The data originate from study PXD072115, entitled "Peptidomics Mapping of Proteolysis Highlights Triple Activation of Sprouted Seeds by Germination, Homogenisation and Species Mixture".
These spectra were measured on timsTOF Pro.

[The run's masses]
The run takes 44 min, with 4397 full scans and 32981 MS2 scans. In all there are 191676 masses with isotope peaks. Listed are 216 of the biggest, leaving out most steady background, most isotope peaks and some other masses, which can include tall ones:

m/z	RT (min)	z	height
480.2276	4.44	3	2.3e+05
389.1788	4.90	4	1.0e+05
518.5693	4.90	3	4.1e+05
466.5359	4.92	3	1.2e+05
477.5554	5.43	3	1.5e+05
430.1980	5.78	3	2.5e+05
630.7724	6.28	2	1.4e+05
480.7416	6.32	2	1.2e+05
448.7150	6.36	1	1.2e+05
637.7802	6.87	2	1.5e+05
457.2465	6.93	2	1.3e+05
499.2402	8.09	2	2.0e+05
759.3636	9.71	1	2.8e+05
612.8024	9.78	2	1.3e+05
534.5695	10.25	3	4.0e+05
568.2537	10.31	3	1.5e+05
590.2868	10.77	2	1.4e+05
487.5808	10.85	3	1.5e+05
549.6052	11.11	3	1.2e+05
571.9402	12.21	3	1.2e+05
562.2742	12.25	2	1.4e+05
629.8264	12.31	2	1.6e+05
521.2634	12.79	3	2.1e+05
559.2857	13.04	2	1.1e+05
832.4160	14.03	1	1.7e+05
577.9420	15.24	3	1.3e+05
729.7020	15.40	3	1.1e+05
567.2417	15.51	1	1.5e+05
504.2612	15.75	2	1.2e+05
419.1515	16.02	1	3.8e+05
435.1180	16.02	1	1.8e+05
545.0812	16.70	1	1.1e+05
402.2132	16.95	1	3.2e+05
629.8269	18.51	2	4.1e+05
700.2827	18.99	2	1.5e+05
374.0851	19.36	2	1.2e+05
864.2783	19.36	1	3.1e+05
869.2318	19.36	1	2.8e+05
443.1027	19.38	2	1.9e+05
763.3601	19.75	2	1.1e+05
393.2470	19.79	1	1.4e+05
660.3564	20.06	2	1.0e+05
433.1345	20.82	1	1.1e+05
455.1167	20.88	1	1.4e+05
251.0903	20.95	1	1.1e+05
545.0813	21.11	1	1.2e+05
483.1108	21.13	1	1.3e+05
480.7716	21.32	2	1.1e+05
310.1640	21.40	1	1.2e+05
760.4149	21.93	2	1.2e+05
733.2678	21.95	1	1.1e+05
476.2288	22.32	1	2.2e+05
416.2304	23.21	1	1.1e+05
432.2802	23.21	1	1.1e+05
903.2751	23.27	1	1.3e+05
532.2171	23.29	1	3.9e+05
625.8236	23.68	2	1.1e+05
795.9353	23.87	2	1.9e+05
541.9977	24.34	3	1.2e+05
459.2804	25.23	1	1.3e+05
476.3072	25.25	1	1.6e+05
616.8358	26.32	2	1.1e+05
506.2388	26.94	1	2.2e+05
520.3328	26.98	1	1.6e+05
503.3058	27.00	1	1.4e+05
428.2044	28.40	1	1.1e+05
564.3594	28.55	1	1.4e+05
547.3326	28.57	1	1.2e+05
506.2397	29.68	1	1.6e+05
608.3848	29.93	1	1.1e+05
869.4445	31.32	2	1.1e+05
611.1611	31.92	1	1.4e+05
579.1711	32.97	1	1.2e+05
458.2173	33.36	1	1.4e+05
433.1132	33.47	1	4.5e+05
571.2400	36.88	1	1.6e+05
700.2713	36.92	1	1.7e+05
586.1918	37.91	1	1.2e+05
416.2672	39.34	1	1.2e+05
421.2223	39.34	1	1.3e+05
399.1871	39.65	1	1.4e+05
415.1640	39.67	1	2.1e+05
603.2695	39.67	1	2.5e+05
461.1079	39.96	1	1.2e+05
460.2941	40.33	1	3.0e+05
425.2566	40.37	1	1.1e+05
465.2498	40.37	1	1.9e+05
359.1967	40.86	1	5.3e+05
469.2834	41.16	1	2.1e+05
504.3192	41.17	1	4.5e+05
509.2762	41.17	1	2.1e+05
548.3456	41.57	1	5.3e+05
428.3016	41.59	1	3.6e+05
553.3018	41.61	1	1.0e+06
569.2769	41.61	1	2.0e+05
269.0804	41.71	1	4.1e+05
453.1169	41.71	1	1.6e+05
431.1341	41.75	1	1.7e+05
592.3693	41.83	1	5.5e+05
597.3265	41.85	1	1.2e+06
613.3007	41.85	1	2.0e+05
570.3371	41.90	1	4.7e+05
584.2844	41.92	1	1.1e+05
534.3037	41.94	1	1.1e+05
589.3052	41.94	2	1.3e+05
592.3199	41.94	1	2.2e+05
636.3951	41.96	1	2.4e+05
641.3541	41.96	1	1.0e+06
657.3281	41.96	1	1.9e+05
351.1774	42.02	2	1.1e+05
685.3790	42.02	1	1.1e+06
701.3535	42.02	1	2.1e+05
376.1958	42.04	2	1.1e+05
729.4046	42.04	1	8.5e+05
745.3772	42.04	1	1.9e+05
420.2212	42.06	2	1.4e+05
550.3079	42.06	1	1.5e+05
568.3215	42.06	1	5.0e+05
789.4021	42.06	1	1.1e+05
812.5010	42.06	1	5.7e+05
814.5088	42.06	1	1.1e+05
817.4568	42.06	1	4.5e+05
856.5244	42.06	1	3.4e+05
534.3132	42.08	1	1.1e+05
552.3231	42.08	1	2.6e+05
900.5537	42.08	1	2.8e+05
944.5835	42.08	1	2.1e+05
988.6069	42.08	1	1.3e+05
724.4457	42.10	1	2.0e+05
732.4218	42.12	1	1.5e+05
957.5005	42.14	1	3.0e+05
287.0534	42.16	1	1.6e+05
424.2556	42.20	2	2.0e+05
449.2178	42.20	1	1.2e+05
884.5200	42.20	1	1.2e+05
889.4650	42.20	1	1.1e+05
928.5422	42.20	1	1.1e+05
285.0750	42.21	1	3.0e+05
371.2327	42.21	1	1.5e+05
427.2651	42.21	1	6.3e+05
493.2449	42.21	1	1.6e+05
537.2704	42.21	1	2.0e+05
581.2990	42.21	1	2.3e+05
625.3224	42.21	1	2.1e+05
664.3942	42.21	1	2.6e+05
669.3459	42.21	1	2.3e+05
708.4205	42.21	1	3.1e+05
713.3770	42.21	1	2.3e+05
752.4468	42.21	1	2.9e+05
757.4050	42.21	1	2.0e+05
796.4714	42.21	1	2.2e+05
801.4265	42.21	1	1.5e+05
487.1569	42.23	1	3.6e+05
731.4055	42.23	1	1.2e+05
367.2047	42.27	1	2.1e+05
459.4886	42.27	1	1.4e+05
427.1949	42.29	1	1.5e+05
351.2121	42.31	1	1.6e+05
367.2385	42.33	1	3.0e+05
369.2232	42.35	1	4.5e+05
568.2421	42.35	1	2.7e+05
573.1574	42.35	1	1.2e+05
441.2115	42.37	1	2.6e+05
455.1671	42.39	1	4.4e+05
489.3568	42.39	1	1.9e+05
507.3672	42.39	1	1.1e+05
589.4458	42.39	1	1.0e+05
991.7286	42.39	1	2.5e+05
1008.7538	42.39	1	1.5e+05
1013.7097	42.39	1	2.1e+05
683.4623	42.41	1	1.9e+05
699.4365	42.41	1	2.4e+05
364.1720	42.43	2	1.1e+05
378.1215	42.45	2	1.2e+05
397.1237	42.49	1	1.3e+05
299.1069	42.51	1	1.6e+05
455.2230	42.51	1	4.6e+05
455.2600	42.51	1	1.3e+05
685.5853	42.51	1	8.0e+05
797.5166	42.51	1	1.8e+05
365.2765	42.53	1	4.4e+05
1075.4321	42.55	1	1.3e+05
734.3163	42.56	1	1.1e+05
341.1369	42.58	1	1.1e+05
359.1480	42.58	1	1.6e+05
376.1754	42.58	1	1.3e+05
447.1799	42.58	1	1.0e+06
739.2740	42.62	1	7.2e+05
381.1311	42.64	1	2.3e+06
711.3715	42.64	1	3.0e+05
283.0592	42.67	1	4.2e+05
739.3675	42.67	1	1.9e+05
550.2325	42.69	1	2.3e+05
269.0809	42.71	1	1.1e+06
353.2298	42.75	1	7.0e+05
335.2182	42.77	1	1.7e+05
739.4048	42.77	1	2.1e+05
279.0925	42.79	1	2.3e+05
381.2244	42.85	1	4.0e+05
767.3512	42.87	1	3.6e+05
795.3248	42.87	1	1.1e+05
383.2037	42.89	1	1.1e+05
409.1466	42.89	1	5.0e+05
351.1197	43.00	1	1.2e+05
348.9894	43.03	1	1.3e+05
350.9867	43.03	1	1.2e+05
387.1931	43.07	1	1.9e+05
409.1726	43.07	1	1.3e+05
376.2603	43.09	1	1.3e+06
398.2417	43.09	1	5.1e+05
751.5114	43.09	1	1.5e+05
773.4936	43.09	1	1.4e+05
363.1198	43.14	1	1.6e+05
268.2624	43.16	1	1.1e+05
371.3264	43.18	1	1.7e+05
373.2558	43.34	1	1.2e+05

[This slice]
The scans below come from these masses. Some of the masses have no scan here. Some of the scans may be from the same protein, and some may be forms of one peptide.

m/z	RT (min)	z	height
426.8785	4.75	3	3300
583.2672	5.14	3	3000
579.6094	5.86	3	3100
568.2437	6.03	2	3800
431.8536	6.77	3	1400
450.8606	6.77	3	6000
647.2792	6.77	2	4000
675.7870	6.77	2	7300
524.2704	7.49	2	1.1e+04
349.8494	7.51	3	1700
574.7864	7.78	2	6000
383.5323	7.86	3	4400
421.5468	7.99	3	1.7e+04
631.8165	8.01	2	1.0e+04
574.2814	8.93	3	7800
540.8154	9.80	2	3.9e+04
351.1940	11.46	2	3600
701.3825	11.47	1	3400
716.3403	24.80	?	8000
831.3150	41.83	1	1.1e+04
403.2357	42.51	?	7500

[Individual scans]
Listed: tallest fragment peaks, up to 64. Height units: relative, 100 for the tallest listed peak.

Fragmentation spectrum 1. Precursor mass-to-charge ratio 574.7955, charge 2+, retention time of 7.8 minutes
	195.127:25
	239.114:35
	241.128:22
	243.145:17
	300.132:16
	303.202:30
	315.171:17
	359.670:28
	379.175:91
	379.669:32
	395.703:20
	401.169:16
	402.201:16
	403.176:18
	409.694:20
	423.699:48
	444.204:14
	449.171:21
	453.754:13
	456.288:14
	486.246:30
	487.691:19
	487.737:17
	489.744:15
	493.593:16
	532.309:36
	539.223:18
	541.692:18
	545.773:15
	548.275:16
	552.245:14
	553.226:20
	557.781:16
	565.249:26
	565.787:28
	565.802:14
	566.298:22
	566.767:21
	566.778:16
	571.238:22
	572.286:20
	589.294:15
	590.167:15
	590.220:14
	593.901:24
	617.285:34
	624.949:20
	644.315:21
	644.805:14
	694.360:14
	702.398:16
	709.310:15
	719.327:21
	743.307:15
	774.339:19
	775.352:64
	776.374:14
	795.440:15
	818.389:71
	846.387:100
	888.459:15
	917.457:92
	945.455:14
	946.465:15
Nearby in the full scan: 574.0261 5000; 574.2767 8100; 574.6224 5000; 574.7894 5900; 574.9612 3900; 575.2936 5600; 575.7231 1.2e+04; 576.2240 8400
Peak annotations: 846.387 = b10, 917.457 = a11, 379.175 = b9-H2O 2+, 818.389 = a10, 775.352 = b9, 423.699 = b10 2+, 532.309 = y6, 617.285 = b7, 379.669 = b9-NH3 2+, 303.202 = y3, 486.246 = b6, 565.787 = parent-H2O 2+, 359.670 = b8 2+, 241.128 = b2-NH3, 946.465 = b11 isotope, 945.455 = b11
Proposed peptide: TRGGGGMTGAVGK
How sure: confident, 99%
Other candidates: none found

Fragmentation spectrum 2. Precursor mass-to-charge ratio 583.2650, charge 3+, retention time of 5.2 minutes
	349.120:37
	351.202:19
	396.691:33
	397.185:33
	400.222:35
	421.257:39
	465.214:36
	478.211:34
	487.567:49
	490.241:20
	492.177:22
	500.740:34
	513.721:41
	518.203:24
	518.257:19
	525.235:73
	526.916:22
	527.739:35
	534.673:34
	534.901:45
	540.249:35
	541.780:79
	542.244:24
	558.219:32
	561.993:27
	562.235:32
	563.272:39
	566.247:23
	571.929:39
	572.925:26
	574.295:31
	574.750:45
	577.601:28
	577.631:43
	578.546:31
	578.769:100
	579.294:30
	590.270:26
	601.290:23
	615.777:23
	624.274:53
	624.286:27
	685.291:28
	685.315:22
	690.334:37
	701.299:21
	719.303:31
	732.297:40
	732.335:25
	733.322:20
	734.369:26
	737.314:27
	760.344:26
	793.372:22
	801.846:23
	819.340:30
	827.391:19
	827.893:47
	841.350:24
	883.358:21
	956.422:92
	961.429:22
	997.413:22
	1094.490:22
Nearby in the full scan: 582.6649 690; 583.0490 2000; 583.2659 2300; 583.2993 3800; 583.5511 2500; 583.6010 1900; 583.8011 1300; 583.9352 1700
Peak annotations: 956.422 = b8, 500.740 = y9 2+, 396.691 = y7 2+, 737.314 = b13 2+, 615.777 = b10 2+, 490.241 = b4, 518.257 = y5
Proposed peptide: EFGREEAHHHGGEQK
How sure: fairly confident, 85%
Other candidates: none found

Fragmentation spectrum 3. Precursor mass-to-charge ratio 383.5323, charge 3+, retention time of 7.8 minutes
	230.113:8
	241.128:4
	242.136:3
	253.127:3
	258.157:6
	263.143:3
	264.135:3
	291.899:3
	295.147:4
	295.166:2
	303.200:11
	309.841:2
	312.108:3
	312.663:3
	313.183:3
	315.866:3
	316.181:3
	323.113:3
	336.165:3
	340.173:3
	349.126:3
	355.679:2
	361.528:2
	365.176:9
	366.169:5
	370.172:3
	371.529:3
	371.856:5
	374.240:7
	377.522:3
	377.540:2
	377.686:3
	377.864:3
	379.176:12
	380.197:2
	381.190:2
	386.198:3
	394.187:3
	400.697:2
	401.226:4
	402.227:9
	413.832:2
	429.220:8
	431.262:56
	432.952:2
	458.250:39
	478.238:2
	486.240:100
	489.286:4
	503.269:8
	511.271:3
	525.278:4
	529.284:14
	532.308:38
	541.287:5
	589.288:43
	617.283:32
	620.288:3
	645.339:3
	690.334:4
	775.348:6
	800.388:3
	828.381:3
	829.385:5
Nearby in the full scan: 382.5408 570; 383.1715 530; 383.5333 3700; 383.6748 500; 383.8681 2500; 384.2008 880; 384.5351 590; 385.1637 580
Same neutral mass as scan 1, at another charge and at about the same time. Recurring here: that scan's b6, b7, b9, y3 and y6.
Peak annotations: 486.240 = b6, 431.262 = y5, 589.288 = a7, 458.250 = a6, 532.308 = y6, 617.283 = b7, 379.176 = b9-H2O 2+, 303.200 = y3, 230.113 = int(TGA), 429.220 = b5, 374.240 = y4, 775.348 = b9, 258.157 = b2, 241.128 = b2-NH3, 401.226 = a5, 828.381 = b10-H2O, 377.864 = parent-NH3 3+, 645.339 = y7-H2O, 380.197 = y9-H2O 2+
Proposed peptide: TRGGGGMTGAVGK
How sure: confident, 99%
Other candidates: none found

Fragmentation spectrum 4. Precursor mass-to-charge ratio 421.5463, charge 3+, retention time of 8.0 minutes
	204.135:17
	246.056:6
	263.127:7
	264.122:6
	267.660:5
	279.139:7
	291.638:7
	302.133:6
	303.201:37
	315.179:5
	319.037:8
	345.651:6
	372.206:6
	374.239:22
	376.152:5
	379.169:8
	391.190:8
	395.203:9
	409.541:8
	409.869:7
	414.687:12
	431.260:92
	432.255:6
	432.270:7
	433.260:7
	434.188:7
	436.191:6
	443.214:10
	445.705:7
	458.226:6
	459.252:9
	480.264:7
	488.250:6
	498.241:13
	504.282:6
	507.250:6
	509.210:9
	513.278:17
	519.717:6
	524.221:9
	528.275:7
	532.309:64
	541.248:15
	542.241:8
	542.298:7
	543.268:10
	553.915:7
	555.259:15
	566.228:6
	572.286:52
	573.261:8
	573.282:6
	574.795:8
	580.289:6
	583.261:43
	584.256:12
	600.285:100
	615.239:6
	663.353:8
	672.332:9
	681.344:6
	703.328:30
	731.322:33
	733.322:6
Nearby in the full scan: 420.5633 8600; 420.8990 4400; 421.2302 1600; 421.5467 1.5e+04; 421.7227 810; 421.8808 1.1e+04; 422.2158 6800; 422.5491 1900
Compared with scan 1, the neutral mass is about 114.04 Da heavier. Shared peaks include that scan's y3 and y6. Moved by the same mass: scan 1's b6 to 600.285 (b7 here), b7 to 731.322 (b8 here).
Peak annotations: 600.285 = b7, 431.260 = y5, 532.309 = y6, 572.286 = a7, 583.261 = b7-NH3, 303.201 = y3, 731.322 = b8, 703.328 = a8, 374.239 = y4, 204.135 = y2, 543.268 = b6, 574.795 = y13 2+, 663.353 = y7, 291.638 = b7-H2O 2+, 263.127 = b6-H2O 2+, 436.191 = b10-H2O 2+, 372.206 = b3, 315.179 = int(TRG)
Proposed peptide: NTRGGGGMTGAVGK
How sure: confident, 99%
Other candidates: none found

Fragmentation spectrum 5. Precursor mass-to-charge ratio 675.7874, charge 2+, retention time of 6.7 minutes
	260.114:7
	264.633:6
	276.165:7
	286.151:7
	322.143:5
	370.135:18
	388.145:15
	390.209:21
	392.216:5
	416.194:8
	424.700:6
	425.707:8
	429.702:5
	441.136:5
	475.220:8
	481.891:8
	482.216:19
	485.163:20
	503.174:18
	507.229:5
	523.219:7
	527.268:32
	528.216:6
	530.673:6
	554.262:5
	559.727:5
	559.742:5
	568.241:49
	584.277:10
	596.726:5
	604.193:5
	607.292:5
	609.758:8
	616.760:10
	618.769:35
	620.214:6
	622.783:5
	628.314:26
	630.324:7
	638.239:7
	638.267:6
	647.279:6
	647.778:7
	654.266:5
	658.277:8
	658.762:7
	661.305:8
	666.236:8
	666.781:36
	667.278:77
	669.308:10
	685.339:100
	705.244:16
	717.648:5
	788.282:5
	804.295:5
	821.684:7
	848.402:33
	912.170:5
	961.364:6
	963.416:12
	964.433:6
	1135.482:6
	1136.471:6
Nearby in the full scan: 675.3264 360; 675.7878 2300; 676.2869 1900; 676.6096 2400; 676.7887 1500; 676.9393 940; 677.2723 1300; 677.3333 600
Peak annotations: 685.339 = y6, 667.278 = parent-NH3 2+, 568.241 = y10 2+, 666.781 = parent-H2O 2+, 618.769 = y11 2+, 848.402 = y7, 527.268 = y4, 628.314 = y5, 390.209 = y3, 485.163 = b6-H2O, 482.216 = y8 2+, 370.135 = b5-H2O, 503.174 = b6, 705.244 = b8-H2O, 388.145 = b5, 963.416 = y8, 666.236 = b7, 609.758 = y11-H2O 2+, 416.194 = y7-NH3 2+, 276.165 = y2, 638.239 = a7, 647.778 = y12 2+ isotope, 424.700 = y7 2+, 1135.482 = y10, 647.279 = y12 2+, 961.364 = b10, 638.267 = y12-H2O 2+, 559.727 = y10-NH3 2+
Proposed peptide: GGTGDDYGTHNTR
How sure: confident, 99%
Other candidates: none found

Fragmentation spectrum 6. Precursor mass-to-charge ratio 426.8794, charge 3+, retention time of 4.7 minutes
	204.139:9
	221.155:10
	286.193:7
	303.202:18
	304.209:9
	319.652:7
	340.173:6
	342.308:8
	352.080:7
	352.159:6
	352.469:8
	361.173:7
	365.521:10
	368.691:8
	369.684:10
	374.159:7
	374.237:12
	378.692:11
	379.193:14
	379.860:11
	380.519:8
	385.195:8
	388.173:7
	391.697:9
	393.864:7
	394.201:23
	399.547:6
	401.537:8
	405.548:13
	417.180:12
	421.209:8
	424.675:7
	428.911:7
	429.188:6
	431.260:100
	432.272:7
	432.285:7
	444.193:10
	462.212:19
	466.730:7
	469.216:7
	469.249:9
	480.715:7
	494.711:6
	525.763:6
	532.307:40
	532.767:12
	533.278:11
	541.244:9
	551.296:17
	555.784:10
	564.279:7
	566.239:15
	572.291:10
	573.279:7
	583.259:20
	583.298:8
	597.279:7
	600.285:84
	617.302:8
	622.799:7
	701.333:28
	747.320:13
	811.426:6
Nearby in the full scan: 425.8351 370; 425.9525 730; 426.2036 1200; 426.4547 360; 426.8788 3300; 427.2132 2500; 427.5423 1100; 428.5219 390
Compared with scan 4, the neutral mass is about 16.00 Da heavier. Shared peaks include scan 4's b7, y3, y4, y5 and y6. Shifted by that mass: that scan's b8 to 747.320.
Peak annotations: 431.260 = y5, 600.285 = b7, 532.307 = y6, 583.259 = b7-NH3, 303.202 = y3, 405.548 = parent-CH4SO 3+, 747.320 = b8, 374.237 = y4, 572.291 = a7, 444.193 = b10-H2O 2+, 368.691 = y8 2+, 421.209 = parent-NH3 3+, 469.216 = b5-NH3, 374.159 = b8 2+, 340.173 = y7 2+
Proposed peptide: NTRGGGGM(ox)TGAVGK
How sure: fairly confident, 90%
Other candidates: none found

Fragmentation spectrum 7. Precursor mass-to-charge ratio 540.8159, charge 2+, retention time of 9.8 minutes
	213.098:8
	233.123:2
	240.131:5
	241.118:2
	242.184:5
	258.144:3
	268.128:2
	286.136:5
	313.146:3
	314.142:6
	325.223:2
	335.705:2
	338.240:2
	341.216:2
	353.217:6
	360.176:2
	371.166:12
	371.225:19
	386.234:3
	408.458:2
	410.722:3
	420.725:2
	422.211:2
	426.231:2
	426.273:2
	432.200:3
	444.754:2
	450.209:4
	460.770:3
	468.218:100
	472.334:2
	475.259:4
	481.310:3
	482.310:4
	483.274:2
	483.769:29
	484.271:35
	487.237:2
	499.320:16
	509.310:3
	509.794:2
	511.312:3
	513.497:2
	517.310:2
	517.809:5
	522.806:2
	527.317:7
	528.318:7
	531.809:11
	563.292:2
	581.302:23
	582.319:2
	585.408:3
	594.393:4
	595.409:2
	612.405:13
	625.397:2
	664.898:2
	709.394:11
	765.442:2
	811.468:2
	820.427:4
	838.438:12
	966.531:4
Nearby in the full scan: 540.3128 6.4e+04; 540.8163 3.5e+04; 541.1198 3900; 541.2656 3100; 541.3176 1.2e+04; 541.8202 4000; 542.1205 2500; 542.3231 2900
Peak annotations: 468.218 = y5, 484.271 = y9 2+ isotope, 483.769 = y9 2+, 581.302 = y6, 371.225 = b3, 499.320 = b4, 612.405 = b5, 371.166 = y4, 838.438 = y8, 709.394 = y7, 213.098 = y2, 353.217 = b3-H2O, 314.142 = y3, 242.184 = b2, 240.131 = int(KE-H2O), 594.393 = b5-H2O, 820.427 = y8-H2O, 475.259 = y9-NH3 2+, 450.209 = y5-H2O, 966.531 = y9, 258.144 = int(KE), 313.146 = int(PGTG), 481.310 = b4-H2O, 410.722 = y8-H2O 2+, 563.292 = y6-H2O
Proposed peptide: IKEKLPGTGH isolated at M+1
How sure: confident, 99%
Other candidates: none found

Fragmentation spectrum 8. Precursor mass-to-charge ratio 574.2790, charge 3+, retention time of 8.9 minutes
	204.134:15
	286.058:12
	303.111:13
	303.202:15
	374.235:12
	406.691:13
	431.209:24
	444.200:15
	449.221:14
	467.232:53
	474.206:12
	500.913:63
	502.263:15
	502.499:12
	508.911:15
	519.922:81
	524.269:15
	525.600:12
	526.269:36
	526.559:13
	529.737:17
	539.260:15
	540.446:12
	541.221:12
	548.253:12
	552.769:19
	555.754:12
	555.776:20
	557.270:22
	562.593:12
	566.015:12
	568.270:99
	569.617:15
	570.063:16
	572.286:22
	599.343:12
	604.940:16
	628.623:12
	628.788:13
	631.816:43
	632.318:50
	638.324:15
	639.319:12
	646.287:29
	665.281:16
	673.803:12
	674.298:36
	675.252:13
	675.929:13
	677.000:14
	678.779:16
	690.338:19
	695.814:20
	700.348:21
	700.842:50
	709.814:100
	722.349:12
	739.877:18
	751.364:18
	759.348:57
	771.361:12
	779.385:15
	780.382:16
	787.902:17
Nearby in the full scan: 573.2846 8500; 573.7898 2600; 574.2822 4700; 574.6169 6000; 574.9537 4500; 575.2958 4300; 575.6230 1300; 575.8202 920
Compared with scan 4, this peptide measures about 458.20 Da heavier. Shared peaks include that scan's y2, y3 and y4.
Peak annotations: 709.814 = b15 2+, 568.270 = parent-H2O 3+, 519.922 = y17 3+, 500.913 = y16 3+, 759.348 = b16 2+, 467.232 = y15 3+, 632.318 = y14 2+ isotope, 631.816 = y14 2+, 674.298 = b6, 700.348 = y15 2+, 529.737 = b11 2+, 665.281 = b14-H2O 2+, 303.202 = y3, 204.134 = y2, 524.269 = y12 2+, 779.385 = y17 2+, 303.111 = int(GGGM), 406.691 = b7-H2O 2+, 374.235 = y4
Proposed peptide: YGTHNTRGGGGMTGAVGK
How sure: fairly confident, 90%
Other candidates: none found

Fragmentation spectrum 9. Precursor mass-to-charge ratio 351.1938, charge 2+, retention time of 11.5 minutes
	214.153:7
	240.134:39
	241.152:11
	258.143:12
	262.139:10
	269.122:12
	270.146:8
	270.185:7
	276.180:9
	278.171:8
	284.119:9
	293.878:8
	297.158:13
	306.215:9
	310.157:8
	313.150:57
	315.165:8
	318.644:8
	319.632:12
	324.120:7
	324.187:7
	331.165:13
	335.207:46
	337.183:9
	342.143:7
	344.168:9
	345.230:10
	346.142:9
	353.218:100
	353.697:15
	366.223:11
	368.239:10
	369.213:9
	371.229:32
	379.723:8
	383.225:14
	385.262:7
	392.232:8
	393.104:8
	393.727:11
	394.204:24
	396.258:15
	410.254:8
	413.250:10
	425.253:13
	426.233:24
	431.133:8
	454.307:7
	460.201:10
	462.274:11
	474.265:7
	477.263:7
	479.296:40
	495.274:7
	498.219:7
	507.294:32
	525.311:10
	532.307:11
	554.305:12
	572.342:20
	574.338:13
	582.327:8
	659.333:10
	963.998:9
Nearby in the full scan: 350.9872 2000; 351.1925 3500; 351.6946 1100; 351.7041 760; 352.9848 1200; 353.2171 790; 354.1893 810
Peak annotations: 353.218 = b3-H2O, 313.150 = y4-H2O, 240.134 = b2-H2O, 371.229 = b3, 507.294 = b5-H2O, 426.233 = y5-H2O, 572.342 = y6, 396.258 = int(KLPG), 331.165 = y4, 258.143 = b2, 525.311 = b5, 369.213 = int(LPGT)
Proposed peptide: EKLPGTG
How sure: confident, 98%
Other candidates: none found

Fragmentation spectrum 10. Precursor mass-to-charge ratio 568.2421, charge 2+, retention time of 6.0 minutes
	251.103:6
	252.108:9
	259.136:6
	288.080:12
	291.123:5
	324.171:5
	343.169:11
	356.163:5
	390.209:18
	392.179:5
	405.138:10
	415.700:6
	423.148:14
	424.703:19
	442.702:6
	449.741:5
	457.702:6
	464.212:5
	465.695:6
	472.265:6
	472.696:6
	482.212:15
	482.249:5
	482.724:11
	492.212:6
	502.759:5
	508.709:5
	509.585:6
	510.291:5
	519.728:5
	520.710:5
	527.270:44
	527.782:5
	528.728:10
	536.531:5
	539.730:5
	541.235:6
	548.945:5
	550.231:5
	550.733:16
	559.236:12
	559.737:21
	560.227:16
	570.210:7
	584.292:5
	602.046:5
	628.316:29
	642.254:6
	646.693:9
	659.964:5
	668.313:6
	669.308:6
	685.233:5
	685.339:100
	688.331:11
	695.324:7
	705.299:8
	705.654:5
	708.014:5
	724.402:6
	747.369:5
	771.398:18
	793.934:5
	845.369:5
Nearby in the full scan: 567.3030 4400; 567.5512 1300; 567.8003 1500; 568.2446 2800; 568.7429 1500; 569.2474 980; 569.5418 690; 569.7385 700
Compared with scan 5, this peptide measures about 215.09 Da lighter. Shared peaks include that scan's y3, y4, y5, y6, y7 2+ and y8 2+. Moved by the same mass, divided by the ion's charge: that scan's b6 to 288.080 (b3 here), y12 2+ to 539.730 (y9 2+ here).
Peak annotations: 685.339 = y6, 527.270 = y4, 628.316 = y5, 559.737 = parent-NH3 2+, 424.703 = y7 2+, 390.209 = y3, 482.212 = y8 2+, 288.080 = b3, 559.236 = parent-H2O 2+, 343.169 = y6 2+, 252.108 = int(HN), 259.136 = y2-NH3, 668.313 = y6-NH3, 415.700 = y7-H2O 2+, 539.730 = y9 2+
Proposed peptide: GDDYGTHNTR
How sure: confident, 99%
Other candidates: none found

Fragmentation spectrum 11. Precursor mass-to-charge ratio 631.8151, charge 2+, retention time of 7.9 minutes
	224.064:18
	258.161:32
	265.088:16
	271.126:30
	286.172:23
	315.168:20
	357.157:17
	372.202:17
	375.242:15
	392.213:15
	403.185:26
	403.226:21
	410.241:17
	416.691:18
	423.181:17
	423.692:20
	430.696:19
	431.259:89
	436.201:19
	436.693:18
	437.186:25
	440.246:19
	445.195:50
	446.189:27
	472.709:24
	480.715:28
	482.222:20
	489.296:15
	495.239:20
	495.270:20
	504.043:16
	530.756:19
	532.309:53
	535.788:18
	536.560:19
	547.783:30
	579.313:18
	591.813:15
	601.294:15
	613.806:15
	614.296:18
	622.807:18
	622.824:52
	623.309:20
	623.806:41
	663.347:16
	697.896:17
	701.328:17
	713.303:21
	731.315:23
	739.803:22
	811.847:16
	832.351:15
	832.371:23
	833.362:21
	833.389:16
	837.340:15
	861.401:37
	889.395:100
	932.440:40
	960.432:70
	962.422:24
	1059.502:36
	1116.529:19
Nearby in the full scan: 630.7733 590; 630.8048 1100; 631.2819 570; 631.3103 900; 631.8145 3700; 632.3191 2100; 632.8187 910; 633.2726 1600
Same neutral mass as scan 4, in a different charge state and at about the same time. The peaks in common include that scan's b3, b8, y5, y6 and y7.
Peak annotations: 889.395 = b10, 431.259 = y5, 960.432 = b11, 532.309 = y6, 445.195 = b10 2+, 932.440 = a11, 861.401 = a10, 1059.502 = b12, 480.715 = b11 2+, 286.172 = y3-NH3, 731.315 = b8, 832.371 = b9, 713.303 = b8-H2O, 623.309 = parent-NH3 2+, 1116.529 = b13, 436.201 = b10-H2O 2+, 436.693 = b10-NH3 2+, 622.807 = parent-H2O 2+, 416.691 = b9 2+, 357.157 = b8-H2O 2+, 372.202 = b3, 663.347 = y7
Proposed peptide: NTRGGGGMTGAVGK
How sure: confident, 99%
Other candidates: none found

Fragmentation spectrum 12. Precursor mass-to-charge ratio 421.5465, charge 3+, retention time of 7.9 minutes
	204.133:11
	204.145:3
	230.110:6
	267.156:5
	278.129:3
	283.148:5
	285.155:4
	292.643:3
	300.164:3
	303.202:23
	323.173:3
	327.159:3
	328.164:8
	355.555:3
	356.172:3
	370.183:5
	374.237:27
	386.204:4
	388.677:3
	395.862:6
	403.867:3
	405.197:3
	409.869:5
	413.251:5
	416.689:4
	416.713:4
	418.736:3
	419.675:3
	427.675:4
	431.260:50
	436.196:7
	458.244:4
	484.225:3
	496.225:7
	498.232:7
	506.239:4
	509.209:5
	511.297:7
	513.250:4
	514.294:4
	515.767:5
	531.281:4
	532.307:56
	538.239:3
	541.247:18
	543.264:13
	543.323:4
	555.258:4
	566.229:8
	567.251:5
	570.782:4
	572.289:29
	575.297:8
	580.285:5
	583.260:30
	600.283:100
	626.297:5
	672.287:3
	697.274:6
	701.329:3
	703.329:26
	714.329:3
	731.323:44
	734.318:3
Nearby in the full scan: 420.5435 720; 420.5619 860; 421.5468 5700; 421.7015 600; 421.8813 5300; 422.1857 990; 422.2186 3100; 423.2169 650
Same precursor as scan 4 and at about the same time. The peaks in common include scan 4's b6, b7, b8, y2, y3, y4, y5 and y6.
Peak annotations: 600.283 = b7, 532.307 = y6, 431.260 = y5, 731.323 = b8, 583.260 = b7-NH3, 572.289 = a7, 374.237 = y4, 703.329 = a8, 303.202 = y3, 543.264 = b6, 204.133 = y2, 436.196 = b10-H2O 2+, 514.294 = y6-H2O, 416.689 = b9 2+, 285.155 = int(GAVG), 323.173 = y7-H2O 2+
Proposed peptide: NTRGGGGMTGAVGK
How sure: confident, 99%
Other candidates: none found

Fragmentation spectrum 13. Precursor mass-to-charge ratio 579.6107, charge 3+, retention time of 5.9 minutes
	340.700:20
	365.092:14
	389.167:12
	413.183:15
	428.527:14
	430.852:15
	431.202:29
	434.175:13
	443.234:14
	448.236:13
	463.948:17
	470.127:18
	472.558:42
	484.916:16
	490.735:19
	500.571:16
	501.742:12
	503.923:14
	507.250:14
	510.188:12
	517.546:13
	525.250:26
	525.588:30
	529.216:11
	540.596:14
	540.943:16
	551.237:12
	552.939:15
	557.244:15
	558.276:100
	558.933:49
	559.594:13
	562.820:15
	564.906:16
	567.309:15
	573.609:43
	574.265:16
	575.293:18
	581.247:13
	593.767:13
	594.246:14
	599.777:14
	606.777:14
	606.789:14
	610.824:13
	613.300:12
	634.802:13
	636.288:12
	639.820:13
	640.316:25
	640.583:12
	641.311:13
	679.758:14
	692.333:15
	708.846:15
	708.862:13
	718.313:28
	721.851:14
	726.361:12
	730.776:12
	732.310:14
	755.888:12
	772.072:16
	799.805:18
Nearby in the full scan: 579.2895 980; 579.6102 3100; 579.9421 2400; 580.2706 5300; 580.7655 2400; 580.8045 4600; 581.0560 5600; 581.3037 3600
Peak annotations: 558.276 = parent-CH4SO 3+, 573.609 = parent-H2O 3+, 594.246 = b12-H2O 2+, 639.820 = y14 2+
Proposed peptide: YGTHNTRGGGGM(ox)TGAVGK
How sure: tentative, 60%
Other candidates: none found

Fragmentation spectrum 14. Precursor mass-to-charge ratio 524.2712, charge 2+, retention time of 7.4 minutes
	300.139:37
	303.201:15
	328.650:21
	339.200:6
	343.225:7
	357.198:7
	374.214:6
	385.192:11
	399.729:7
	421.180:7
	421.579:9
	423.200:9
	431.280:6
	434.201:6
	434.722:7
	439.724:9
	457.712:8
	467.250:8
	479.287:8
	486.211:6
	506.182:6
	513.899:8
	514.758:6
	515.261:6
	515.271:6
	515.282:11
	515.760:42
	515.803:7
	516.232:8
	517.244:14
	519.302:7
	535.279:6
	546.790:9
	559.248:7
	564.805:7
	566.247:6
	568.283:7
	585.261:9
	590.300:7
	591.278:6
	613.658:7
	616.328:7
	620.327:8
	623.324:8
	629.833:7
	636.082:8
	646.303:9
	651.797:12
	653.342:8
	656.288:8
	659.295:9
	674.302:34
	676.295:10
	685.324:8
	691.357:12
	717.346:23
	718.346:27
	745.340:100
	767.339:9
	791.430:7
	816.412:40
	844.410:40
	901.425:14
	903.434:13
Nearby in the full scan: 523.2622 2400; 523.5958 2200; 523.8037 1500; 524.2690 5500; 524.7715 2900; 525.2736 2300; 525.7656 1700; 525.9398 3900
Against scan 3, the neutral mass is about 101.05 Da lighter. The peaks in common include scan 3's y3. Shifted by that mass: that scan's b6 to 385.192 (b5 here), b7 to 516.232 (b6 here), b9 to 674.302 (b8 here).
Peak annotations: 745.340 = b9, 515.760 = parent-NH3 2+, 844.410 = b10, 816.412 = a10, 300.139 = b7-H2O 2+, 674.302 = b8, 717.346 = a9, 328.650 = b8-H2O 2+, 303.201 = y3, 901.425 = b11, 385.192 = b5, 515.282 = y6-NH3, 646.303 = a8, 516.232 = b6, 656.288 = b8-H2O, 357.198 = a5
Proposed peptide: RGGGGMTGAVGK
How sure: confident, 99%
Other candidates: none found

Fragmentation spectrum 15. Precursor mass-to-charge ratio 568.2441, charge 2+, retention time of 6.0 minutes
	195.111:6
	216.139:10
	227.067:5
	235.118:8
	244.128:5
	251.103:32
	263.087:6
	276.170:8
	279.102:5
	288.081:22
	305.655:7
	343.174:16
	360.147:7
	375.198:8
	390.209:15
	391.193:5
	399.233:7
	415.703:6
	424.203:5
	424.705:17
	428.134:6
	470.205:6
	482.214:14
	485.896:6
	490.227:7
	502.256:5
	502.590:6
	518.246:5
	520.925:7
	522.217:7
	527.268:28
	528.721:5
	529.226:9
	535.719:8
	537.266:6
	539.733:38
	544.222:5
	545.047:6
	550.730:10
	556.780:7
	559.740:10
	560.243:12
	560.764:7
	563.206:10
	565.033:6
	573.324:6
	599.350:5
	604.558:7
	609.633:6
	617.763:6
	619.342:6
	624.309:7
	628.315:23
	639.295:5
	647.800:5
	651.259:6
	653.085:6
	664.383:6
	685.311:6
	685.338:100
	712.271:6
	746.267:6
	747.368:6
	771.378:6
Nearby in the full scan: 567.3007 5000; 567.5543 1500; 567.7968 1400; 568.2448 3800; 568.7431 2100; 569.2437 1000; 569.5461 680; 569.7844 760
The same precursor as scan 10 and at about the same time. Recurring here: scan 10's y3, y4, y5, y6, y6 2+, y7 2+, y8 2+ and y9 2+.
Peak annotations: 685.338 = y6, 539.733 = y9 2+, 527.268 = y4, 628.315 = y5, 288.081 = b3, 424.705 = y7 2+, 343.174 = y6 2+, 390.209 = y3, 482.214 = y8 2+, 276.170 = y2, 305.655 = y5-H2O 2+, 415.703 = y7-H2O 2+, 746.267 = b7
Proposed peptide: GDDYGTHNTR
How sure: confident, 99%
Other candidates: none found

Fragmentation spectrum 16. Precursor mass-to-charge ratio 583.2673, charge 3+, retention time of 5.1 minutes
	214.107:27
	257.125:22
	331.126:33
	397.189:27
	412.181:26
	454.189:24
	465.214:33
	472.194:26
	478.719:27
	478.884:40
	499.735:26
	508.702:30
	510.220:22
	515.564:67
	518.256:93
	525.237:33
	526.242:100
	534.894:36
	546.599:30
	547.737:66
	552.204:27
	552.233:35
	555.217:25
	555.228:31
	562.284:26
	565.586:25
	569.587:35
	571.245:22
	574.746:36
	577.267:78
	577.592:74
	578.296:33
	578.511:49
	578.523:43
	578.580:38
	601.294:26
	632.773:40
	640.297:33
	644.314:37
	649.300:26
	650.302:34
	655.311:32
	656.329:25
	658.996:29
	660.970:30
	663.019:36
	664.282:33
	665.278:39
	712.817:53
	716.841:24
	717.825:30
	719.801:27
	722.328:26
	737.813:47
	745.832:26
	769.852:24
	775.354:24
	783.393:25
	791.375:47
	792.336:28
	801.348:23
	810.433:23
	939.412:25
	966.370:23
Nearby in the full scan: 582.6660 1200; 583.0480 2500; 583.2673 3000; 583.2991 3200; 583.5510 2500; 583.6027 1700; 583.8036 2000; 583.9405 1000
Peak annotations: 518.256 = y5, 577.267 = parent-H2O 3+, 577.592 = parent-NH3 3+, 664.282 = b12-NH3 2+, 465.214 = y8 2+, 655.311 = y6, 792.336 = b14-H2O 2+, 478.719 = b8 2+, 412.181 = int(HHH), 939.412 = b8-NH3, 775.354 = y7-NH3, 801.348 = b14 2+
Proposed peptide: EFGREEAHHHGGEQK
How sure: leaning, 70%
Other candidates: none found

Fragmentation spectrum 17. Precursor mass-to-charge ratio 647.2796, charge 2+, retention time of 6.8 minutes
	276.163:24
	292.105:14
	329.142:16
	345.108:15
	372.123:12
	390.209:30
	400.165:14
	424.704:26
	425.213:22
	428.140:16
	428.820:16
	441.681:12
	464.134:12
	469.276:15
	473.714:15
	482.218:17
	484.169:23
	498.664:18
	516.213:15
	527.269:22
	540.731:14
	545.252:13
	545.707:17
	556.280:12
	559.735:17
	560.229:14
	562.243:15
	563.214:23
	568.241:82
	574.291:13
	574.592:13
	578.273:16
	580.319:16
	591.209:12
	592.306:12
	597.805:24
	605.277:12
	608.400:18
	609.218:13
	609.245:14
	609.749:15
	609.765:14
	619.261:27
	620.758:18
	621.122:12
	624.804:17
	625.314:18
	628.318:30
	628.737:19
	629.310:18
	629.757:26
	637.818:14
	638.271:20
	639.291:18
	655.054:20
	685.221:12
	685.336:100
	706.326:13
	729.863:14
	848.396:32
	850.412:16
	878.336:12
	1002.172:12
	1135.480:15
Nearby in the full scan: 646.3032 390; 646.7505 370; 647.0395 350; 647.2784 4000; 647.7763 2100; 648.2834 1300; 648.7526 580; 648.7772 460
Against scan 5, this peptide measures about 57.02 Da lighter. The two peak together, so the shorter may have broken off the longer in the ion source. The peaks in common include that scan's y4, y5, y6, y7, y7 2+, y8 2+, y10 and y10 2+. Moved by the same mass: that scan's b7 to 609.218 (b6 here).
Peak annotations: 685.336 = y6, 568.241 = y10 2+, 848.396 = y7, 628.318 = y5, 390.209 = y3, 424.704 = y7 2+, 276.163 = y2, 527.269 = y4, 638.271 = parent-H2O 2+, 559.735 = y10-NH3 2+, 482.218 = y8 2+, 428.140 = b5-H2O, 1135.480 = y10, 560.229 = b11 2+, 609.765 = y11-H2O 2+, 609.218 = b6, 591.209 = b6-H2O
Proposed peptide: GTGDDYGTHNTR
How sure: confident, 99%
Other candidates: none found

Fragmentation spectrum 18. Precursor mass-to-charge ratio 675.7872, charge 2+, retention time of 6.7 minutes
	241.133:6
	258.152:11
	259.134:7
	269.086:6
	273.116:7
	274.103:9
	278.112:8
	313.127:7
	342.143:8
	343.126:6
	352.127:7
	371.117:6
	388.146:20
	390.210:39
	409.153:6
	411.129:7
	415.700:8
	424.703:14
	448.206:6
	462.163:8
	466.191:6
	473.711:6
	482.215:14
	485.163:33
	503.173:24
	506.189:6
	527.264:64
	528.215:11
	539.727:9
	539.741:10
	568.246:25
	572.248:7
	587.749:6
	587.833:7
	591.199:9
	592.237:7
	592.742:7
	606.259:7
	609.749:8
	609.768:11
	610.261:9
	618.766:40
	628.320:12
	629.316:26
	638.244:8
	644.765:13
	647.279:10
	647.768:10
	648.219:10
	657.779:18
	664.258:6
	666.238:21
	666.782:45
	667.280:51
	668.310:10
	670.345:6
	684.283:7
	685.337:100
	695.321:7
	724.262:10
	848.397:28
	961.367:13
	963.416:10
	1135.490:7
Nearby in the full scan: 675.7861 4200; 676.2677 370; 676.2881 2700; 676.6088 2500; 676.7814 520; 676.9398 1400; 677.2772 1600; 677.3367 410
Same precursor as scan 5 and at about the same time. Recurring here: scan 5's y7, y7 2+, y8, y8 2+, y10, y10 2+, y11 2+ and y12 2+.
Peak annotations: 685.337 = y6, 527.264 = y4, 667.280 = parent-NH3 2+, 666.782 = parent-H2O 2+, 618.766 = y11 2+, 390.210 = y3, 485.163 = b6-H2O, 848.397 = y7, 568.246 = y10 2+, 503.173 = b6, 666.238 = b7, 388.146 = b5, 482.215 = y8 2+, 424.703 = y7 2+, 961.367 = b10, 628.320 = y5, 258.152 = y2-H2O, 609.768 = y11-H2O 2+, 963.416 = y8, 648.219 = b7-H2O, 668.310 = y6-NH3, 647.279 = y12 2+, 539.727 = y9 2+, 274.103 = int(TGD), 610.261 = y11-NH3 2+, 415.700 = y7-H2O 2+, 638.244 = a7, 1135.490 = y10, 273.116 = b4, 473.711 = y8-NH3 2+
Proposed peptide: GGTGDDYGTHNTR
How sure: confident, 99%
Other candidates: none found

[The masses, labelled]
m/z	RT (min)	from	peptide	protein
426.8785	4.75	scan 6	NTRGGGGM(ox)TGAVGK	DHN
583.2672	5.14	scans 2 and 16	EFGREEAHHHGGEQK	DHN
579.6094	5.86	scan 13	YGTHNTRGGGGM(ox)TGAVGK (uncertain)	DHN, if the peptide is right
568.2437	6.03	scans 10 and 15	GDDYGTHNTR	DHN
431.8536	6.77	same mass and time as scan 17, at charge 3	GTGDDYGTHNTR	DHN
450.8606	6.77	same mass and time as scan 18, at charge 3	GGTGDDYGTHNTR	DHN
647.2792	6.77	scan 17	GTGDDYGTHNTR	DHN
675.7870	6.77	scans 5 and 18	GGTGDDYGTHNTR	DHN
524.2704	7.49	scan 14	RGGGGMTGAVGK	DHN
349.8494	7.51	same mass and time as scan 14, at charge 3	RGGGGMTGAVGK	DHN
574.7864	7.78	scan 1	TRGGGGMTGAVGK	DHN
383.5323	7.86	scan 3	TRGGGGMTGAVGK	DHN
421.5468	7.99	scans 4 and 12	NTRGGGGMTGAVGK	DHN
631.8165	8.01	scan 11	NTRGGGGMTGAVGK	DHN
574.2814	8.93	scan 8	YGTHNTRGGGGMTGAVGK	DHN
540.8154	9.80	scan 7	IKEKLPGTGH isolated at M+1	DHN
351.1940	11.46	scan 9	EKLPGTG	DHN (or a close relative)
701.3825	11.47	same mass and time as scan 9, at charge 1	EKLPGTG	DHN (or a close relative)
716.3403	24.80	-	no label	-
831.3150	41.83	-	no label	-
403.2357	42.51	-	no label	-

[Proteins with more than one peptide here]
- Scans 1, 2, 3, 4, 5, 6, 7, 8, 9, 10, 11, 12, 14, 15, 17 and 18: 10 peptides of Dehydrin DHN3 (DHN, A0A1S2Z0P8). These scans cover residues 80-103, 162-176 and 187-196 of its 196 residues. 1 of the peptides could also come from a close relative. Scans 13 and 16 may belong here too.